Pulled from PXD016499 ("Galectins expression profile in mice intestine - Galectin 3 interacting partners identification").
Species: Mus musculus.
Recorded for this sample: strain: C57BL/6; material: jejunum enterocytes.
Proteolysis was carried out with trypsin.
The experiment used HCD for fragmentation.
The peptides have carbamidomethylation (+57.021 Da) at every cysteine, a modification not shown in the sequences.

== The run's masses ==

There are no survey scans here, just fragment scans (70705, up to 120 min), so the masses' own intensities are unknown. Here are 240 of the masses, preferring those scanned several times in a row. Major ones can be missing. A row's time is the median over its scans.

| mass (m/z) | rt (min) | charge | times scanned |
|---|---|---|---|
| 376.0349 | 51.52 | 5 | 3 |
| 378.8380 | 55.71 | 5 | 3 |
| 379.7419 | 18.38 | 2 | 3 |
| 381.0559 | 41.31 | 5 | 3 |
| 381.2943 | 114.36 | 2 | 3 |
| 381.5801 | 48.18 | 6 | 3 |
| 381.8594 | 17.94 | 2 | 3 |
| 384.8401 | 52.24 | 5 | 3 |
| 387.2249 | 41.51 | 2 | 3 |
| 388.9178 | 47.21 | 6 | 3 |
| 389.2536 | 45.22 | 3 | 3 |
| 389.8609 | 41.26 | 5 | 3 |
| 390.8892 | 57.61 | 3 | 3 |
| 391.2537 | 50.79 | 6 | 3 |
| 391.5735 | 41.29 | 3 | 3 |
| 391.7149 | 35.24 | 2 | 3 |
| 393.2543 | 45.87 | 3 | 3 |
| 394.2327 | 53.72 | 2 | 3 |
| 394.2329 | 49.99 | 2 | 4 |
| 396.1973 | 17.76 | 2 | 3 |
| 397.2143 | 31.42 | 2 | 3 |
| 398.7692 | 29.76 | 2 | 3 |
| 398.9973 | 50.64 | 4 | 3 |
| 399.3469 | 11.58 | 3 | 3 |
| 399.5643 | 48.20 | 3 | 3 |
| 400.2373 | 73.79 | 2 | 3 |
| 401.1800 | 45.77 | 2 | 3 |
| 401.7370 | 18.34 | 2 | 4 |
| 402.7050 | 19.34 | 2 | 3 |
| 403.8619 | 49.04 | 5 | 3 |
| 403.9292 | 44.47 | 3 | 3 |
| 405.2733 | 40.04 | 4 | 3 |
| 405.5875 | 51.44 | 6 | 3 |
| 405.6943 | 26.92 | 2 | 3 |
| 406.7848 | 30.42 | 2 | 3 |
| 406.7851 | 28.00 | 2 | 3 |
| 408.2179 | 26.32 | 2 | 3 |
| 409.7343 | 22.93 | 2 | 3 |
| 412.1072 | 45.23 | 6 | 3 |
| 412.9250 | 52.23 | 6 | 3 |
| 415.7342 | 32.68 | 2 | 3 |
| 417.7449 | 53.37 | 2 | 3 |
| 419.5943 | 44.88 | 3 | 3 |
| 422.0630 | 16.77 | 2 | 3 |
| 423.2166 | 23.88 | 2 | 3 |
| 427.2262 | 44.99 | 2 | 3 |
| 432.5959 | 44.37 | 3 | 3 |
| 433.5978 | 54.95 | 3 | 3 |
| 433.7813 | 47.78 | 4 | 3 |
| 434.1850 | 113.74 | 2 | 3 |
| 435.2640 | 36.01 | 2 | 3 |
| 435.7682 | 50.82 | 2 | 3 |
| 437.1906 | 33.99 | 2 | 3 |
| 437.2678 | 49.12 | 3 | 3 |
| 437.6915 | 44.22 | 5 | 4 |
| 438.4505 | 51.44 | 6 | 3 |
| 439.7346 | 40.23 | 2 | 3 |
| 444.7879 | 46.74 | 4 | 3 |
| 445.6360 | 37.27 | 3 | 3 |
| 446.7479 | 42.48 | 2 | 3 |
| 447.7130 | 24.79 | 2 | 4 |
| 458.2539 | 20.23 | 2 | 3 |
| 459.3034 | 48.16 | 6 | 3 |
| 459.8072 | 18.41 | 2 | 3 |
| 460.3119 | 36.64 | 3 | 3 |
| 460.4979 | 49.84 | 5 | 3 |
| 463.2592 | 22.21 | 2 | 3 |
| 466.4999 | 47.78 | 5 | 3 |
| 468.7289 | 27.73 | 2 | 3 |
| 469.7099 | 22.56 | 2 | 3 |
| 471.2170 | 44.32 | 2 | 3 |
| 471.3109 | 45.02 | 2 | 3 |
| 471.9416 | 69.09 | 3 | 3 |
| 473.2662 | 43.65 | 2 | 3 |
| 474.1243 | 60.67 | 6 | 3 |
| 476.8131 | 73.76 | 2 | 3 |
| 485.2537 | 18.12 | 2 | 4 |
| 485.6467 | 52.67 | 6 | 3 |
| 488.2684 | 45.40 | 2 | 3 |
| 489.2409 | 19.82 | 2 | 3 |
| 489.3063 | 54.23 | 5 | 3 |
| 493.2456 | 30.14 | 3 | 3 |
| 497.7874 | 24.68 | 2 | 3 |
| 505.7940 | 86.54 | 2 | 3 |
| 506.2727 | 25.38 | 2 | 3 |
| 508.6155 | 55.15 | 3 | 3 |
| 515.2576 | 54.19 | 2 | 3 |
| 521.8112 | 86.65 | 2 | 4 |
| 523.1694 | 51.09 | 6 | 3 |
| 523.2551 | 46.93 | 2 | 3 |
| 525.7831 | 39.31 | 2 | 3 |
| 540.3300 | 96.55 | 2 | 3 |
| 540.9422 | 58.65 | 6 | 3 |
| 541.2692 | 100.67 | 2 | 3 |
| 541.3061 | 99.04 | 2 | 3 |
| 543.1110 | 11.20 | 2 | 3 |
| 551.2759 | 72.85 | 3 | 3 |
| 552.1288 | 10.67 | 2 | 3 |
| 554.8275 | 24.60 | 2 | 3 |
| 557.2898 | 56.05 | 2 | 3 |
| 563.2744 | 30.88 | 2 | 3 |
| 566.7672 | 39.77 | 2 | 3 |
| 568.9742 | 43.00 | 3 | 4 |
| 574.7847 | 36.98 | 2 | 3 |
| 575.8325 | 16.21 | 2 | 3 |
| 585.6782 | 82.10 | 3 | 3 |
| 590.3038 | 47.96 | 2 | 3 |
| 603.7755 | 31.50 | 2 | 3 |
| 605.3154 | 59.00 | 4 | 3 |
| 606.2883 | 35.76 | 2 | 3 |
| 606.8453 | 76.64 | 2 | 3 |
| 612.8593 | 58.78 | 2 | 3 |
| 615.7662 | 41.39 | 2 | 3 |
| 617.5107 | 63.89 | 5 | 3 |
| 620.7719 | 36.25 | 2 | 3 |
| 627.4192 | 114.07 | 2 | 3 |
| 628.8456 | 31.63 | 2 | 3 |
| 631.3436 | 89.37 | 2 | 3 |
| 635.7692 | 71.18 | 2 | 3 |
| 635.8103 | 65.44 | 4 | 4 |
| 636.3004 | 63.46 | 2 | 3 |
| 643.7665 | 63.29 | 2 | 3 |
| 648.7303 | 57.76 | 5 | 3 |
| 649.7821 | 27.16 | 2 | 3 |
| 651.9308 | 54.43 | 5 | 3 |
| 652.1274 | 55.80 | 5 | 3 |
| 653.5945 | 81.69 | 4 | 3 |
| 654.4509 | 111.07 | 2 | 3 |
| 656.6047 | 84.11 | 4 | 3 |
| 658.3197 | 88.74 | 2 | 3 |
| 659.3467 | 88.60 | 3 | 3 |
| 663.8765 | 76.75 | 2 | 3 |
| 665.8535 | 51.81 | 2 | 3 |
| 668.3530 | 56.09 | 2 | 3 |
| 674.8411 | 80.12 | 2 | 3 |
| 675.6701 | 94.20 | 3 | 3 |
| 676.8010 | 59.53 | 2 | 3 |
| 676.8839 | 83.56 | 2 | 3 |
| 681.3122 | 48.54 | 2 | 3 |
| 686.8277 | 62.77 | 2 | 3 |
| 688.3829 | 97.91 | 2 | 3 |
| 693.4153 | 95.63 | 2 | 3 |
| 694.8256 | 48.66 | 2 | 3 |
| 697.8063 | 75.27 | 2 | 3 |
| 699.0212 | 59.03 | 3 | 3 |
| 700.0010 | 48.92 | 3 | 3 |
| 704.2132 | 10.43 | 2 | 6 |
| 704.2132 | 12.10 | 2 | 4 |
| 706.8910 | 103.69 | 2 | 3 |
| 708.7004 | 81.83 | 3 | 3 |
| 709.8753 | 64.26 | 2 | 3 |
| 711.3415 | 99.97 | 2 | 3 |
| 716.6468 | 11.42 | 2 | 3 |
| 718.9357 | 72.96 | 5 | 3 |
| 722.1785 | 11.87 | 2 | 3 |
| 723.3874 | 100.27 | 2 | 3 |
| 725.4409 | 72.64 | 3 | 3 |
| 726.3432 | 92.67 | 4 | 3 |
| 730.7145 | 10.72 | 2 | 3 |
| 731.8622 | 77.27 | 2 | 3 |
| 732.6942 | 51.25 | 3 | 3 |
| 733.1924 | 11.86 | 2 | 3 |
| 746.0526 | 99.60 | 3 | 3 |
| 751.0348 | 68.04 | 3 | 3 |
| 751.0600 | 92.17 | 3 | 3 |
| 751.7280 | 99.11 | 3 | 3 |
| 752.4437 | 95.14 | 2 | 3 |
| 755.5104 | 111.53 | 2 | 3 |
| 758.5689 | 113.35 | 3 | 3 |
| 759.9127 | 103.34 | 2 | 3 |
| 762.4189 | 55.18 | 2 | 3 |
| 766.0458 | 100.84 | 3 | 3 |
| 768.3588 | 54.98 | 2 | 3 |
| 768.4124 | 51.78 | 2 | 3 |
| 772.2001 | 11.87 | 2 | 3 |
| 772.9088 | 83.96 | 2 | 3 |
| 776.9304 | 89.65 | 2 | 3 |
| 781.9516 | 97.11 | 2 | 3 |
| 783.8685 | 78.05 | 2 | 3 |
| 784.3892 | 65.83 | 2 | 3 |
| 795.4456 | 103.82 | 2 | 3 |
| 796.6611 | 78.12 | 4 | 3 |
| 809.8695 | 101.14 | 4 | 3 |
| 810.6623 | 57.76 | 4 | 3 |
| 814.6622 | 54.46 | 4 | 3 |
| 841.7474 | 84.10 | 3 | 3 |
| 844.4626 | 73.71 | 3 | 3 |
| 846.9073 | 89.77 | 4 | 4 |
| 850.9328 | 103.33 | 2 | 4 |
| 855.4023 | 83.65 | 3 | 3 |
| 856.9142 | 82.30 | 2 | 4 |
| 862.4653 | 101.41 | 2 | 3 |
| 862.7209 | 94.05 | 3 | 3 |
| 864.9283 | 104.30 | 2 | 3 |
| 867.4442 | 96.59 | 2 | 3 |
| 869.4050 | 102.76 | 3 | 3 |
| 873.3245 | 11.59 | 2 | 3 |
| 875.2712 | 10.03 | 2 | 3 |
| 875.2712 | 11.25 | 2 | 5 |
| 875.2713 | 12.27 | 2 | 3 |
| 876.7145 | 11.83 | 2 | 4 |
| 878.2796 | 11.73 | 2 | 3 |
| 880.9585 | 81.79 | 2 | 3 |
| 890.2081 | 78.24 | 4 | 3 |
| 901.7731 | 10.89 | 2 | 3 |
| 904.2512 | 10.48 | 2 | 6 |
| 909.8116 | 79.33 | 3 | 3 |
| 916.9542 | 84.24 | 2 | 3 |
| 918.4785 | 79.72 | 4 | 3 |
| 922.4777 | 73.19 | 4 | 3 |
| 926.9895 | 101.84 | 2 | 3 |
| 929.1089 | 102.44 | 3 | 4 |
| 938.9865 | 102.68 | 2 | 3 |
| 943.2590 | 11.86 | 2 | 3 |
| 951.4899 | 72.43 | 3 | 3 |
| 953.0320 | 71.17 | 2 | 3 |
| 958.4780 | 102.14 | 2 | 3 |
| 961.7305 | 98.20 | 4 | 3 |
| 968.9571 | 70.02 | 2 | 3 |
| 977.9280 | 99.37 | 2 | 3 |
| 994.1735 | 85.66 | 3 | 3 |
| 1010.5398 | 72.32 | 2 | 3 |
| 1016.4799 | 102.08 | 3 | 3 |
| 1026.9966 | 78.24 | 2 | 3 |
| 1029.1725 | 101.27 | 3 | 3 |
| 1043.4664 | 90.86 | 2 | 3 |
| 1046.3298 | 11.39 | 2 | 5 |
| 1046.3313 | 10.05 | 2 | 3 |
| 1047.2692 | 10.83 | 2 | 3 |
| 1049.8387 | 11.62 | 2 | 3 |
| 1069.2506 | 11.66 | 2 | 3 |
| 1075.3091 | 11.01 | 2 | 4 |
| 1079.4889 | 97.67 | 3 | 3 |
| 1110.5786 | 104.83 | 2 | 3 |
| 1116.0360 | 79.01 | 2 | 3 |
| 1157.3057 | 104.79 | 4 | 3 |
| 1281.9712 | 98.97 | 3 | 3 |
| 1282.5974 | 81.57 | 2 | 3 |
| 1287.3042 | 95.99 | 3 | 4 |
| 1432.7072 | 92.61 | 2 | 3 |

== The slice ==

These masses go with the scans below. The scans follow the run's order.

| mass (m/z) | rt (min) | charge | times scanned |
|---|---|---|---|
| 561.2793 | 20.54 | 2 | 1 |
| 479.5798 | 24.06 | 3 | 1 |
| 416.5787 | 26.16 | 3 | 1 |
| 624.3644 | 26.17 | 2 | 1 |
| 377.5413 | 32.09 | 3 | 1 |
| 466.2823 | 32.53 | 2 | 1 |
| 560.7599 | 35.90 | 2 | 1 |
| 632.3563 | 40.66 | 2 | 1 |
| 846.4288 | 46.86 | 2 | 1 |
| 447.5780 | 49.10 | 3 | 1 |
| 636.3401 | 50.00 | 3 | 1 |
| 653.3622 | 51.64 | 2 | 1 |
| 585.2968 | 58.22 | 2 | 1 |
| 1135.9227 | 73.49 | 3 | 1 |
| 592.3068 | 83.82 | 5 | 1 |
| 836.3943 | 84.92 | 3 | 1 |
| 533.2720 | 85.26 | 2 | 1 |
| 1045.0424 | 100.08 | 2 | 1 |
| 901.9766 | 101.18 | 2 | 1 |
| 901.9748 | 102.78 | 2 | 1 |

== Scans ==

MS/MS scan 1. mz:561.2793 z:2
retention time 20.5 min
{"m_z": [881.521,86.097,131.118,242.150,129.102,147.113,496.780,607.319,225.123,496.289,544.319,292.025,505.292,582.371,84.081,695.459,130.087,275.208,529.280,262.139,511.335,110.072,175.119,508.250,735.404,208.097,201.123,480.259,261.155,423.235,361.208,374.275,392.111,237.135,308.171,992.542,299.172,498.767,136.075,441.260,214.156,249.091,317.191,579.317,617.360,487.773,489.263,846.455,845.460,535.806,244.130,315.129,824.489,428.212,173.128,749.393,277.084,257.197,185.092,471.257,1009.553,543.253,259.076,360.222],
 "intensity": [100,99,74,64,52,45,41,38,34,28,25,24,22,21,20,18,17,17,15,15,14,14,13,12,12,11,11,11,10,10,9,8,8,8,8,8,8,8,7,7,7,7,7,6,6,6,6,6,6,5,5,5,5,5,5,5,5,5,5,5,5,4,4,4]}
Match: M[+15.9949]EDIKEVNK [near certain, 99%]
Peaks accounted for: y(1) (147.113); y(2) (261.155); y(3) (360.222); y(4) (489.263); y(5) (617.360); y(7) (845.460); y(7)²⁺ (423.235); b(2) (277.084); b(3) (392.111); y(1)-H2O (129.102); y(1)-NH3 (130.087); y(2)-NH3 (244.130); y(4)-H2O (471.257); b(2)-H2O (259.076); a(2) (249.091); precursor-CH4SO²⁺ (529.280); imm. K-NH3 (84.081); imm. L/I (86.097); y(7) isotope (846.455)
Further peaks fit a co-eluting peptide: LQGEIAHVKK (2+), giving b(2) (242.150); y(2) (275.208); b(3) (299.172); y(3) (374.275); b(4) (428.212); y(4) (511.335); y(5) (582.371); b(7) (749.393); y(7) (824.489); y(8) (881.521)

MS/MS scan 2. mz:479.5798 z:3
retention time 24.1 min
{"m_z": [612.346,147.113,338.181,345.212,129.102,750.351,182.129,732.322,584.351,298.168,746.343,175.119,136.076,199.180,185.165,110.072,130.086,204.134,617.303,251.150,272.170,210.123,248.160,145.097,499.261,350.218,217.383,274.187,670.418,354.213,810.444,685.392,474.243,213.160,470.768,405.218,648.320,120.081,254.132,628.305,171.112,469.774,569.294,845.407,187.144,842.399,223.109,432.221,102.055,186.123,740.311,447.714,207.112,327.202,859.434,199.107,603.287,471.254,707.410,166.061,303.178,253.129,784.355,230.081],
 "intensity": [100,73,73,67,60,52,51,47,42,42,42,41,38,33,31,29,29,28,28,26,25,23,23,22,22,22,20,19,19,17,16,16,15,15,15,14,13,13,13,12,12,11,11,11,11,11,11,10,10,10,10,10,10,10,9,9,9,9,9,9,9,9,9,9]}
Match: unknown

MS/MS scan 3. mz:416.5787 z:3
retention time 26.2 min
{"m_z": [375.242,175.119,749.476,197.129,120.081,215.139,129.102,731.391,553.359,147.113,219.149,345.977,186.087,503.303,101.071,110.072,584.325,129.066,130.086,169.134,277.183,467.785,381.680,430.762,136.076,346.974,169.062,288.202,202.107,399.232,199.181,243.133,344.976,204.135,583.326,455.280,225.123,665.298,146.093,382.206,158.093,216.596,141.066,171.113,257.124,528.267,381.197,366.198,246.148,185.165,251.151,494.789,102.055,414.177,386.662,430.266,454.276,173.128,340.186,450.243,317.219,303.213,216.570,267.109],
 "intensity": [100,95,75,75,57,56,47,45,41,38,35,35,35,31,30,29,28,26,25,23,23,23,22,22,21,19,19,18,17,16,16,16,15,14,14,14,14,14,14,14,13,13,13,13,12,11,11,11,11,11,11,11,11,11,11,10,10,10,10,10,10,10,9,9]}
Match: ELAGQPVHLKR [near certain, 99%]
Peaks accounted for: y(1) (175.119); y(2) (303.213); y(4) (553.359); y(4)²⁺ (277.183); y(6) (749.476); y(6)²⁺ (375.242); y(8)²⁺ (467.785); y(9)²⁺ (503.303); b(2) (243.133); y(1)-NH3 (158.093); y(7)-NH3²⁺ (430.762); y(9)-NH3²⁺ (494.789); b(2)-H2O (225.123); a(1) (102.055); a(2) (215.139); internal AGQ (257.124); imm. Q (101.071); imm. H (110.072)

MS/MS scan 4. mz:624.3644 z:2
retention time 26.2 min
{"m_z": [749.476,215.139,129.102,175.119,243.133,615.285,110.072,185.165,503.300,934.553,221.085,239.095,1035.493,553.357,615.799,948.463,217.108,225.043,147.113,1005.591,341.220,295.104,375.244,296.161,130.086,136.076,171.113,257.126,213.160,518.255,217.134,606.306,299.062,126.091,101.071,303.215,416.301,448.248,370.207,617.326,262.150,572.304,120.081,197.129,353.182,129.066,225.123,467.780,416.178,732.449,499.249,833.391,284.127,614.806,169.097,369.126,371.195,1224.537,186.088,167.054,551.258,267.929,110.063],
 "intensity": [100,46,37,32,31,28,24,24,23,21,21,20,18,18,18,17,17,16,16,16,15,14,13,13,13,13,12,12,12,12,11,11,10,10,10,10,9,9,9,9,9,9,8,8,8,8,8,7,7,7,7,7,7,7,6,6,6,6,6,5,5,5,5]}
The same neutral mass as scan 3, in a different charge state and at about the same time. Shared peaks include that scan's b(2), y(1), y(2), y(4), y(6), y(6)²⁺, y(8)²⁺ and y(9)²⁺.
Match: ELAGQPVHLKR [near certain, 99%]
Peaks accounted for: y(1) (175.119); y(2) (303.215); y(3) (416.301); y(4) (553.357); y(6) (749.476); y(6)²⁺ (375.244); y(8) (934.553); y(8)²⁺ (467.780); y(9) (1005.591); y(9)²⁺ (503.300); b(2) (243.133); b(4) (371.195); b(5) (499.249); y(6)-NH3 (732.449); b(2)-H2O (225.123); b(3)-H2O (296.161); b(4)-H2O (353.182); a(2) (215.139); internal AG (129.066); internal GQ (186.088); internal PV (197.129); internal AGQ (257.126); internal LAGQ (370.207); imm. Q (101.071); imm. H (110.072)

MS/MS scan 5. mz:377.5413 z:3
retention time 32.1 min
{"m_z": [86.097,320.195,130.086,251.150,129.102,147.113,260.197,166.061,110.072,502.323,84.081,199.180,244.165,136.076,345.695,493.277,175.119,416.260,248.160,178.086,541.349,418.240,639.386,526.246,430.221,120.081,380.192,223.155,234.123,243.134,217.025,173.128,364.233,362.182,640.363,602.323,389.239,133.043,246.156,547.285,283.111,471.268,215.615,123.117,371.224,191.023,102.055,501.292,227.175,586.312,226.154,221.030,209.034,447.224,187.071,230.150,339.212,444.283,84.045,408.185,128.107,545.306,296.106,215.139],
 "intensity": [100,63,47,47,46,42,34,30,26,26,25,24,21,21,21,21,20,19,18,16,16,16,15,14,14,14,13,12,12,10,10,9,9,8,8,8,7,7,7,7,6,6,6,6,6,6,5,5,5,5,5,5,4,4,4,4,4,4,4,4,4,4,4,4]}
Match: RICVGEGLAR [near certain, 99%]
Peaks accounted for: y(1) (175.119); y(2) (246.156); y(4) (416.260); y(5) (545.306); y(6) (602.323); b(3) (430.221); b(3)²⁺ (215.615); b(5) (586.312); imm. E-H2O (84.045); imm. L/I (86.097); imm. E (102.055); imm. C(cam) (133.043)

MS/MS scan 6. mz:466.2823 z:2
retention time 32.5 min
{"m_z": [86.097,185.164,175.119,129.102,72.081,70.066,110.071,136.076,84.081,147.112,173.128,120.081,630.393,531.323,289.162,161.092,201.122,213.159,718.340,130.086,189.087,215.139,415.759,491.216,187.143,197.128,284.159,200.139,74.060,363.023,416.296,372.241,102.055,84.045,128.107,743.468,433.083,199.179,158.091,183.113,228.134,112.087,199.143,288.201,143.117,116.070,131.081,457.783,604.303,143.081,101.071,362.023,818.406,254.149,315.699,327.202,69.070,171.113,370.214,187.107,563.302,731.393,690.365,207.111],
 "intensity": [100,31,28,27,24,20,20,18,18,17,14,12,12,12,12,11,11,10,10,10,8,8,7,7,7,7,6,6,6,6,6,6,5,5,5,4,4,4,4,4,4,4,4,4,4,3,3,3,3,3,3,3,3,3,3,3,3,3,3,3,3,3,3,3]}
Match: TSIVDKIR [near certain, 99%]
Peaks accounted for: y(1) (175.119); y(2) (288.201); y(3) (416.296); y(4) (531.323); y(5) (630.393); y(5)²⁺ (315.699); y(6) (743.468); y(6)²⁺ (372.241); y(7)²⁺ (415.759); b(2) (189.087); y(1)-NH3 (158.091); b(3)-H2O (284.159); a(1) (74.060); a(2) (161.092); internal SI-CO (173.128); internal SI-H2O (183.113); internal IV-CO (185.164); internal SI (201.122); internal IV (213.159); imm. V (72.081); imm. K-NH3 (84.081); imm. L/I (86.097); imm. R-NH3 (112.087)

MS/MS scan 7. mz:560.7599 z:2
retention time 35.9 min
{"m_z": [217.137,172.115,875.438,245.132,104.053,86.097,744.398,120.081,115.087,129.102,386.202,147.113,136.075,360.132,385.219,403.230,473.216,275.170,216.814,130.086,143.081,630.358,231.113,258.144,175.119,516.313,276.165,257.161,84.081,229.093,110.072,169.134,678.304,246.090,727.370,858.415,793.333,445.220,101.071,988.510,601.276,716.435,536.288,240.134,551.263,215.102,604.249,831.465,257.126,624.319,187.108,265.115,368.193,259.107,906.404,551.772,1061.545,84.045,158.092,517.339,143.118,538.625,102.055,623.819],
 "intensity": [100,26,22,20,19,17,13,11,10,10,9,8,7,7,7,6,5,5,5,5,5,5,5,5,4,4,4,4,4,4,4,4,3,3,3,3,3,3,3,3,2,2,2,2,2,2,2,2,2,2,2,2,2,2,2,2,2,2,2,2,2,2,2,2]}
Match: VDLDSAEDTR [very likely, 90%]
Peaks accounted for: y(1) (175.119); y(2) (276.165); y(6) (678.304); y(7) (793.333); y(8) (906.404); b(2) (215.102); b(6) (601.276); y(1)-NH3 (158.092); a(2) (187.108); imm. E-H2O (84.045); imm. L/I (86.097); imm. E (102.055)

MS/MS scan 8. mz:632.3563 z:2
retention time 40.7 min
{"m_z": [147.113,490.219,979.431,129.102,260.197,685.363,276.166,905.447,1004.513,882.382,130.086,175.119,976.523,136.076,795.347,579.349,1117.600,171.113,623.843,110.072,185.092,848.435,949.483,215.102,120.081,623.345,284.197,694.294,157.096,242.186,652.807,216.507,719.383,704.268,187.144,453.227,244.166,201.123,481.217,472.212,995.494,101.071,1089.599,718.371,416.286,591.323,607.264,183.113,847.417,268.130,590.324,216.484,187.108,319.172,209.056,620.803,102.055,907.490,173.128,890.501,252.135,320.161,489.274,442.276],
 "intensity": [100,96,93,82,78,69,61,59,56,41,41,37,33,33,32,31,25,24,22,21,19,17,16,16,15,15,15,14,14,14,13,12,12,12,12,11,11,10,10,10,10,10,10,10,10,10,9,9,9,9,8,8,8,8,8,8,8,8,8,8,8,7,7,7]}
Match: RTIAQDYGVLK [near certain, 99%]
Peaks accounted for: y(1) (147.113); y(2) (260.197); y(4) (416.286); y(5) (579.349); b(4) (442.276); b(6) (685.363); b(8) (905.447); b(8)²⁺ (453.227); b(9) (1004.513); b(10) (1117.600); y(1)-H2O (129.102); y(1)-NH3 (130.086); y(2)-H2O (242.186); y(10)-H2O (1089.599); a(9) (976.523); precursor-H2O²⁺ (623.345); precursor-NH3²⁺ (623.843); internal YGV (320.161); imm. Q (101.071); imm. Y (136.076)

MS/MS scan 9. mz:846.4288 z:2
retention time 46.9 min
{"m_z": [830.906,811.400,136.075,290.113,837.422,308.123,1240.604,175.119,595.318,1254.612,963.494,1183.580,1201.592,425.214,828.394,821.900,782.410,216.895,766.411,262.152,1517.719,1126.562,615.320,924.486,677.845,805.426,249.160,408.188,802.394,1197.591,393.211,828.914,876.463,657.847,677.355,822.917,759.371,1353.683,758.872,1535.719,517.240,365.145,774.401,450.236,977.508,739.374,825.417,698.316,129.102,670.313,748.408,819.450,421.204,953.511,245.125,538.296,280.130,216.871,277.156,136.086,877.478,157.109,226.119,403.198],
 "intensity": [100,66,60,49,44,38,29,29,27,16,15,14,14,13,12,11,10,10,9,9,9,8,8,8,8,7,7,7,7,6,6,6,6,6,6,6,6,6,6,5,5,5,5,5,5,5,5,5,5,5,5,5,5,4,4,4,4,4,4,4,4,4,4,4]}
Match: GSYLGGYSAGR[+28.0313]GIYSR [very likely, 85%]; another sequence or form [long shot, 15%]
Peaks accounted for: y(1) (175.119); y(2) (262.152); y(3) (425.214); y(4) (538.296); y(5) (595.318); y(14)²⁺ (774.401); b(3) (308.123); b(4) (421.204); b(7) (698.316); b(15) (1517.719); b(15)²⁺ (759.371); y(1)-H2O (157.109); y(2)-NH3 (245.125); y(3)-NH3 (408.188); y(7)-NH3 (819.450); y(9)-NH3 (977.508); y(11)-NH3 (1197.591); y(12)-NH3 (1254.612); b(3)-H2O (290.113); b(4)-H2O (403.198); b(6)-H2O (517.240); a(3) (280.130); a(4) (393.211); precursor-H2O²⁺ (837.422); internal YL-CO (249.160); internal YL (277.156); internal GGYS (365.145); imm. Y (136.075)

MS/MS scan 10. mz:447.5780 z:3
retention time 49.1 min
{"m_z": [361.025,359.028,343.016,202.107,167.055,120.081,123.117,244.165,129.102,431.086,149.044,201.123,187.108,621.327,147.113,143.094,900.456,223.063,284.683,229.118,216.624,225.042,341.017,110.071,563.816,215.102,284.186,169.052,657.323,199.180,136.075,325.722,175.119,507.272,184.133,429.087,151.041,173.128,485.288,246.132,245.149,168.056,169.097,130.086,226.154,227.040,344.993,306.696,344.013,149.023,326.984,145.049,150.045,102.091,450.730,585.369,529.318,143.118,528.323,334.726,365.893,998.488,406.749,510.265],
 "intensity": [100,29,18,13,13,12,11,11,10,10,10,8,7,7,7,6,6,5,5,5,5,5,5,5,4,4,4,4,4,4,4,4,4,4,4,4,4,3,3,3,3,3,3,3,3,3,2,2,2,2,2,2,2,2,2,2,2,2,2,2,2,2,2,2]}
Match: VDLIDKFEHPK [near certain, 99%]
Peaks accounted for: y(1) (147.113); y(2) (244.165); y(4) (510.265); y(7) (900.456); y(7)²⁺ (450.730); y(8)²⁺ (507.272); y(9)²⁺ (563.816); y(10)²⁺ (621.327); b(2) (215.102); y(1)-H2O (129.102); y(1)-NH3 (130.086); y(2)-H2O (226.154); a(2) (187.108); imm. H (110.071); imm. F (120.081)

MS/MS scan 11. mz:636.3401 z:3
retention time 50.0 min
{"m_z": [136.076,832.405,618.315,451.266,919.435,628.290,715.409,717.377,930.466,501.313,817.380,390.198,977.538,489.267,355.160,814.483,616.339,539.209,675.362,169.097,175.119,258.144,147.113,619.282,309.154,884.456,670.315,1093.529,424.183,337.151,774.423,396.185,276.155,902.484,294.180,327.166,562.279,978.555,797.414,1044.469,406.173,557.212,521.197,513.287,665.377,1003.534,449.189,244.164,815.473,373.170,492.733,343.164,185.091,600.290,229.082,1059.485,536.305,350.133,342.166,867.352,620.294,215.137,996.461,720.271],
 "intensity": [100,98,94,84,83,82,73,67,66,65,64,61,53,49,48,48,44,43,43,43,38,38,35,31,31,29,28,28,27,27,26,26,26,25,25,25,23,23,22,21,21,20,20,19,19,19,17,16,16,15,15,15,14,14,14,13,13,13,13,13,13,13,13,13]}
Match: KANPGSDFIYVVDTRPK [near certain, 99%]
Peaks accounted for: y(1) (147.113); y(2) (244.164); y(4) (501.313); y(5) (616.339); y(6) (715.409); y(7) (814.483); y(8) (977.538); y(14)²⁺ (797.414); b(7) (670.315); b(8) (817.380); b(9) (930.466); b(10) (1093.529); internal SDF (350.133); imm. Y (136.076)

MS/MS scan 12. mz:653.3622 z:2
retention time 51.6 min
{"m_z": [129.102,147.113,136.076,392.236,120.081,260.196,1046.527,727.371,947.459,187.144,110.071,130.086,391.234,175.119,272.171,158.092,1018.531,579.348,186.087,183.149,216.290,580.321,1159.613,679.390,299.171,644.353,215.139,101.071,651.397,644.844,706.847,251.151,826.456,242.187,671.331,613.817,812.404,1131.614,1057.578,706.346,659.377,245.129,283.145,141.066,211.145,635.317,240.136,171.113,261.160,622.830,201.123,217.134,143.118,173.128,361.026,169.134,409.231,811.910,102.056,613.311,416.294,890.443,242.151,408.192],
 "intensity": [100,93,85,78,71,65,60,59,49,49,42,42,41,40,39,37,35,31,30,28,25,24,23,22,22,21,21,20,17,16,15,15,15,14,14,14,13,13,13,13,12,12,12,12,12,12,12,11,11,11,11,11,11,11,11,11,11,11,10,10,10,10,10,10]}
Match: [+42.0106]-RTIAQDYGVLK [toss-up, 45%]; another sequence or form [toss-up, 55%]
Peaks accounted for: y(1) (147.113); y(2) (260.196); y(5) (579.348); b(6) (727.371); b(7) (890.443); b(8) (947.459); b(9) (1046.527); b(10) (1159.613); y(1)-H2O (129.102); y(1)-NH3 (130.086); y(2)-H2O (242.187); b(2)-NH3 (283.145); a(2) (272.171); a(9) (1018.531); a(10) (1131.614); precursor-H2O²⁺ (644.353); precursor-NH3²⁺ (644.844); imm. Q (101.071); imm. Y (136.076)

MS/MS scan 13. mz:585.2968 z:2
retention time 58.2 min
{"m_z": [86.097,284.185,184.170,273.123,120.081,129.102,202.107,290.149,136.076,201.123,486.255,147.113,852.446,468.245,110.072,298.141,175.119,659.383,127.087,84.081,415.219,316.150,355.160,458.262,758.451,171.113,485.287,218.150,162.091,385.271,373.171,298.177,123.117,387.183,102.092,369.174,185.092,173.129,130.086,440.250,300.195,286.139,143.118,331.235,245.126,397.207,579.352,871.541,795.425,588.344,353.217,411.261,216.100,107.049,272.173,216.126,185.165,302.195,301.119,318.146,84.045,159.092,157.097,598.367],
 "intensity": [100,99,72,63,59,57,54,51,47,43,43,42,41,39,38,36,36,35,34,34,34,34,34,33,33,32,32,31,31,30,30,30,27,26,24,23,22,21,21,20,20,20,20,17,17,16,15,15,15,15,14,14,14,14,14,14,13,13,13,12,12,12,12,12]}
Match: [+26.0157]-QYGSETFLAK [likely, 70%]; another sequence or form [long shot, 30%]
Peaks accounted for: y(1) (147.113); y(2) (218.150); y(3) (331.235); y(5) (579.352); y(7) (795.425); y(8) (852.446); b(2) (318.146); y(1)-H2O (129.102); y(1)-NH3 (130.086); y(2)-NH3 (201.123); b(2)-NH3 (301.119); a(1) (127.087); a(2) (290.149); imm. E-H2O (84.045); imm. K-NH3 (84.081); imm. L/I (86.097); imm. F (120.081); imm. Y (136.076)

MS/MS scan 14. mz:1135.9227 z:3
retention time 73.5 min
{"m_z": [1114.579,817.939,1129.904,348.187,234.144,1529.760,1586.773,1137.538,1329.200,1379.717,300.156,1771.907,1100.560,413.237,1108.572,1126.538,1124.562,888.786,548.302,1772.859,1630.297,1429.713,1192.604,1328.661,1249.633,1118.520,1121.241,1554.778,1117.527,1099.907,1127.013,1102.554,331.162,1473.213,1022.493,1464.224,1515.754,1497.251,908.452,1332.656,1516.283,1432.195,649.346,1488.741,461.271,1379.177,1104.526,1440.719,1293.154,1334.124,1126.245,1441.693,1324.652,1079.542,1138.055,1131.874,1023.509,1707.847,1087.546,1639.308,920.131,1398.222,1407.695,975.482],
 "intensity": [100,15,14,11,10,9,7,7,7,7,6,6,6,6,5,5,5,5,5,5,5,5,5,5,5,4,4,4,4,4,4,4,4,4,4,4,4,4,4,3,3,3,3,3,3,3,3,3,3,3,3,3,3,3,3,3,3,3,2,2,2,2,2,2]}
Match: GLEILTDM[+15.9949]SRPVQLSDRETLLNSATTSLNSK [near certain, 99%]
Peaks accounted for: y(2) (234.144); y(3) (348.187); y(4) (461.271); y(5) (548.302); y(6) (649.346); y(9) (908.452); y(10) (1022.493); y(15)²⁺ (817.939); y(24)²⁺ (1332.656); y(26)²⁺ (1440.719); y(27)²⁺ (1497.251); b(3) (300.156); b(4) (413.237); b(12) (1328.661); b(16) (1771.907); b(19)²⁺ (1079.542); b(21)²⁺ (1192.604); b(22)²⁺ (1249.633); b(23)²⁺ (1293.154); b(25)²⁺ (1379.177); b(26)²⁺ (1429.713); b(27)²⁺ (1473.213); b(28)²⁺ (1529.760); b(29)²⁺ (1586.773); b(30)²⁺ (1630.297); y(3)-NH3 (331.162); y(26)-NH3²⁺ (1432.195); y(27)-NH3²⁺ (1488.741); b(27)-H2O²⁺ (1464.224); precursor-CH4SO³⁺ (1114.579); precursor-H2O³⁺ (1129.904)

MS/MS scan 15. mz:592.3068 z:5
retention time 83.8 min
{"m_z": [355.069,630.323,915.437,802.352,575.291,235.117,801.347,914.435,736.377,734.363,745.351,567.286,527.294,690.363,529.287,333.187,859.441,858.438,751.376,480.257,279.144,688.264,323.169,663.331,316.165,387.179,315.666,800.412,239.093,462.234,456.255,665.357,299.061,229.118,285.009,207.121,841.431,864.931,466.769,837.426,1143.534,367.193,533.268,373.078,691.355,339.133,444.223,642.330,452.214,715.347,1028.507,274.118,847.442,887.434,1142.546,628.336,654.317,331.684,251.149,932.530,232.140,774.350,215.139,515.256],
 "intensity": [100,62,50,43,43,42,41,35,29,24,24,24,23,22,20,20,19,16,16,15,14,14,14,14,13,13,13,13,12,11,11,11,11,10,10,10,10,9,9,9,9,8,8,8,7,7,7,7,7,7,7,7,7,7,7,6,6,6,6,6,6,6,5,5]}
Match: IRADAYFSPIHSQLEHLLDPSSFTGR [near certain, 99%]
Peaks accounted for: y(2) (232.140); y(3) (333.187); y(4) (480.257); y(5) (567.286); y(6) (654.317); y(7) (751.376); y(13)²⁺ (736.377); b(4) (456.255); b(5) (527.294); b(6) (690.363); b(7) (837.426); b(14)²⁺ (800.412); b(15)²⁺ (864.931); y(3)-NH3 (316.165)

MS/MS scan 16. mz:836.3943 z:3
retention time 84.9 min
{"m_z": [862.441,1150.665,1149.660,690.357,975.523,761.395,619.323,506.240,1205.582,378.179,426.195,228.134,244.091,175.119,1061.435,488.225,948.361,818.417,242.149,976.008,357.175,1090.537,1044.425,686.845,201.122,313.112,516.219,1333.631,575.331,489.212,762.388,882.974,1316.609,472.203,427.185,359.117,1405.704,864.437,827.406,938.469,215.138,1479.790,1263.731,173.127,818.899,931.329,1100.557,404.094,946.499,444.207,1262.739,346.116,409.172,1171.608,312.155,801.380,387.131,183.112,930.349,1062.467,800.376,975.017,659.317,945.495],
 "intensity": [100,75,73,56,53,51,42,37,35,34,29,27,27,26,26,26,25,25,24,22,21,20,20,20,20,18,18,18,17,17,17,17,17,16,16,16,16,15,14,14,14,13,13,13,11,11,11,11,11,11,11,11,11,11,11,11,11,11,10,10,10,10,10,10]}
Match: NACGINCSALLQDDITAAIQCAK [near certain, 99%]
Peaks accounted for: y(3) (378.179); y(4) (506.240); y(5) (619.323); y(6) (690.357); y(7) (761.395); y(8) (862.441); y(9) (975.523); y(10) (1090.537); y(11) (1205.582); y(12) (1333.631); b(3) (346.116); b(5) (516.219); b(9) (948.361); b(10) (1061.435); y(2)-NH3 (201.122); y(4)-H2O (488.225); y(4)-NH3 (489.212); y(12)-NH3 (1316.609); b(9)-H2O (930.349); b(9)-NH3 (931.329); b(10)-NH3 (1044.425); internal IT (215.138); internal LQ (242.149); internal QD (244.091); internal QDD (359.117); internal LQDD (472.203)
Further peaks fit a co-eluting peptide: INESIGQGDLSELPELHALTAGLK (3+), giving b(2) (228.134); b(3) (357.175); b(4) (444.207); y(11) (1149.660); y(12) (1262.739)

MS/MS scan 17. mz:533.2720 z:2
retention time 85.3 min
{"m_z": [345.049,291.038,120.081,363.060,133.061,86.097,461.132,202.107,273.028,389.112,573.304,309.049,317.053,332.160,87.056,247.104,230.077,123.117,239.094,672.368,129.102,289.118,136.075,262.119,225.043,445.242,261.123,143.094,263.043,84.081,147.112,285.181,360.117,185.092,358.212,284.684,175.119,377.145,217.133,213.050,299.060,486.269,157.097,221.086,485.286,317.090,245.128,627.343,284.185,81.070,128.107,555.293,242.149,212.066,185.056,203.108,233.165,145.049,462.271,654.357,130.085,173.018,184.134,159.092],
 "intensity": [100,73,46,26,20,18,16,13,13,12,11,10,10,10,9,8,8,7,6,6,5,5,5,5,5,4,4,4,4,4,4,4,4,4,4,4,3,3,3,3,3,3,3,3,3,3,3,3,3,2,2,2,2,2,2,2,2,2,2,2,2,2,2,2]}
Match: SPFLQVFNN [near certain, 99%]
Peaks accounted for: y(1) (133.061); y(2) (247.104); b(2) (185.092); b(3) (332.160); b(4) (445.242); b(5) (573.304); b(6) (672.368); y(2)-NH3 (230.077); y(3)-NH3 (377.145); b(5)-H2O (555.293); b(6)-H2O (654.357); a(2) (157.097); internal PFL (358.212); internal PFLQ (486.269); imm. L/I (86.097); imm. N (87.056); imm. F (120.081)

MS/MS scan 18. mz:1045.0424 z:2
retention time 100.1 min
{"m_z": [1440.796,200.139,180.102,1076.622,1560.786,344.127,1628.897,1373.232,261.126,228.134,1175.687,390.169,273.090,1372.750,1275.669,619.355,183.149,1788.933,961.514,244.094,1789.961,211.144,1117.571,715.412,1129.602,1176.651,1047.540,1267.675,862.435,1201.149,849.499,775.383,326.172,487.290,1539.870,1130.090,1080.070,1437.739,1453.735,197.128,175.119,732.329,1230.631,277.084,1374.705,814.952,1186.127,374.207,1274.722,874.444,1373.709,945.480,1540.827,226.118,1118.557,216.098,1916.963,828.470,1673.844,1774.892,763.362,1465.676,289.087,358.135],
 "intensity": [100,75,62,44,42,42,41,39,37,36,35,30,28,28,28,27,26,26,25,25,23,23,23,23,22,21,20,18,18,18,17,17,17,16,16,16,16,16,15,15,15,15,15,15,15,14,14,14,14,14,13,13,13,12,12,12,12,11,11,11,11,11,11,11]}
Match: QSVTIGEVVEEDLAPFSLR [very likely, 90%]
Peaks accounted for: y(1) (175.119); y(5) (619.355); y(9) (1047.540); y(11) (1275.669); y(12) (1374.705); y(14) (1560.786); y(15) (1673.844); y(16) (1774.892); b(2) (216.098)

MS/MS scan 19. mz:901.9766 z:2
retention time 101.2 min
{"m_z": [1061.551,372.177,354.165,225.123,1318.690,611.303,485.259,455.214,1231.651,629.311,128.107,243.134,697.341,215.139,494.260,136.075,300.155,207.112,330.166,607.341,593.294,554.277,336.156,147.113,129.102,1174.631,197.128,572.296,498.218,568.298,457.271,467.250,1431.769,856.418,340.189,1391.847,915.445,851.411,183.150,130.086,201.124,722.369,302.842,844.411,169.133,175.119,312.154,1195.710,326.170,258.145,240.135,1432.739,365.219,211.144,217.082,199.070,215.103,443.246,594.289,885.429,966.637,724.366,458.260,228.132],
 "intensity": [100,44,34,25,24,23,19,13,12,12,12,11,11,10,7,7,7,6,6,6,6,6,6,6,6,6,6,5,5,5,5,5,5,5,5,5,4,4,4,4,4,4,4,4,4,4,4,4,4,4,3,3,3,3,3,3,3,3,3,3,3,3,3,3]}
Match: [+42.0106]-LSEISGIPLEDIEFAK [very likely, 90%]
Peaks accounted for: y(1) (147.113); y(3) (365.219); y(4) (494.260); y(5) (607.341); y(6) (722.369); y(7) (851.411); y(9) (1061.551); y(10) (1174.631); y(11) (1231.651); y(12) (1318.690); y(13) (1431.769); b(2) (243.134); b(3) (372.177); b(4) (485.259); b(5) (572.296); b(6) (629.311); y(1)-H2O (129.102); y(1)-NH3 (130.086); y(2)-NH3 (201.124); b(2)-H2O (225.123); b(3)-H2O (354.165); b(4)-H2O (467.250); b(5)-H2O (554.277); b(6)-H2O (611.303); a(1) (128.107); a(2) (215.139); internal IP-CO (183.150); internal SE-H2O (199.070); internal IP (211.144); internal SE (217.082); internal ISG-H2O (240.135); internal ISG (258.145); internal SEI-H2O (312.154); internal SEI (330.166); internal PLED (455.214); internal PLEDI (568.298); internal PLEDIE (697.341)

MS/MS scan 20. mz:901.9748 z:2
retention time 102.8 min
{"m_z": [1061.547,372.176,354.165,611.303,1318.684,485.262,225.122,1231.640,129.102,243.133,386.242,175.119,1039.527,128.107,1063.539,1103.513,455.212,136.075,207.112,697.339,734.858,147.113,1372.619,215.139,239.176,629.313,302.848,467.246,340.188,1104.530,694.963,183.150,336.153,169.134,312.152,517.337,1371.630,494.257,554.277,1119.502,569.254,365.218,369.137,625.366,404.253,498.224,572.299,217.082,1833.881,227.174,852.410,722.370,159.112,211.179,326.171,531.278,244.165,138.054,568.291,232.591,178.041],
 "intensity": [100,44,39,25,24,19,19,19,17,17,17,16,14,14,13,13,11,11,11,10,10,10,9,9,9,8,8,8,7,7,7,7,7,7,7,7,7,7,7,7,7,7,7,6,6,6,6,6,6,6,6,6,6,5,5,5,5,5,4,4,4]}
The same precursor as scan 19, but 2 min later. Shared peaks include that scan's b(4), b(6), y(1), y(3), y(4), y(6), y(9) and y(12).
Match: [+42.0106]-LSEISGIPLEDIEFAK [very likely, 85%]; another sequence or form [long shot, 15%]
Peaks accounted for: y(1) (147.113); y(3) (365.218); y(4) (494.257); y(6) (722.370); y(9) (1061.547); y(9)²⁺ (531.278); y(12) (1318.684); b(2) (243.133); b(3) (372.176); b(4) (485.262); b(6) (629.313); y(1)-H2O (129.102); b(2)-H2O (225.122); b(3)-H2O (354.165); b(4)-H2O (467.246); b(5)-H2O (554.277); b(6)-H2O (611.303); a(1) (128.107); a(2) (215.139); internal SE (217.082); internal PLE (340.188); internal PLED (455.212); internal PLEDIE (697.339)

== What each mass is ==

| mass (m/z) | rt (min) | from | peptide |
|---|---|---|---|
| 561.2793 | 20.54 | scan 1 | M[+15.9949]EDIKEVNK |
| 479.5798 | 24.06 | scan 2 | not assigned |
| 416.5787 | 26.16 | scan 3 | ELAGQPVHLKR |
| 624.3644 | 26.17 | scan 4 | ELAGQPVHLKR |
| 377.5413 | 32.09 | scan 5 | RICVGEGLAR |
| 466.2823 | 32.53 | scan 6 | TSIVDKIR |
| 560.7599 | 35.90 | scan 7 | VDLDSAEDTR |
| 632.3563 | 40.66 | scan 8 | RTIAQDYGVLK |
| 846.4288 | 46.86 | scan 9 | GSYLGGYSAGR[+28.0313]GIYSR |
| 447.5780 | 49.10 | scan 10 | VDLIDKFEHPK |
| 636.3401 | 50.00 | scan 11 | KANPGSDFIYVVDTRPK |
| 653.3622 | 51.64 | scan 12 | [+42.0106]-RTIAQDYGVLK (only a guess) |
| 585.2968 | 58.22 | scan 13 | [+26.0157]-QYGSETFLAK (uncertain) |
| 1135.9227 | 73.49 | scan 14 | GLEILTDM[+15.9949]SRPVQLSDRETLLNSATTSLNSK |
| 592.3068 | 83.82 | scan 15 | IRADAYFSPIHSQLEHLLDPSSFTGR |
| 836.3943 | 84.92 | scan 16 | NACGINCSALLQDDITAAIQCAK |
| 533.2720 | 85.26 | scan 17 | SPFLQVFNN |
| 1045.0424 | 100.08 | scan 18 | QSVTIGEVVEEDLAPFSLR |
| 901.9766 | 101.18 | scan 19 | [+42.0106]-LSEISGIPLEDIEFAK |
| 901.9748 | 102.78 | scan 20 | [+42.0106]-LSEISGIPLEDIEFAK |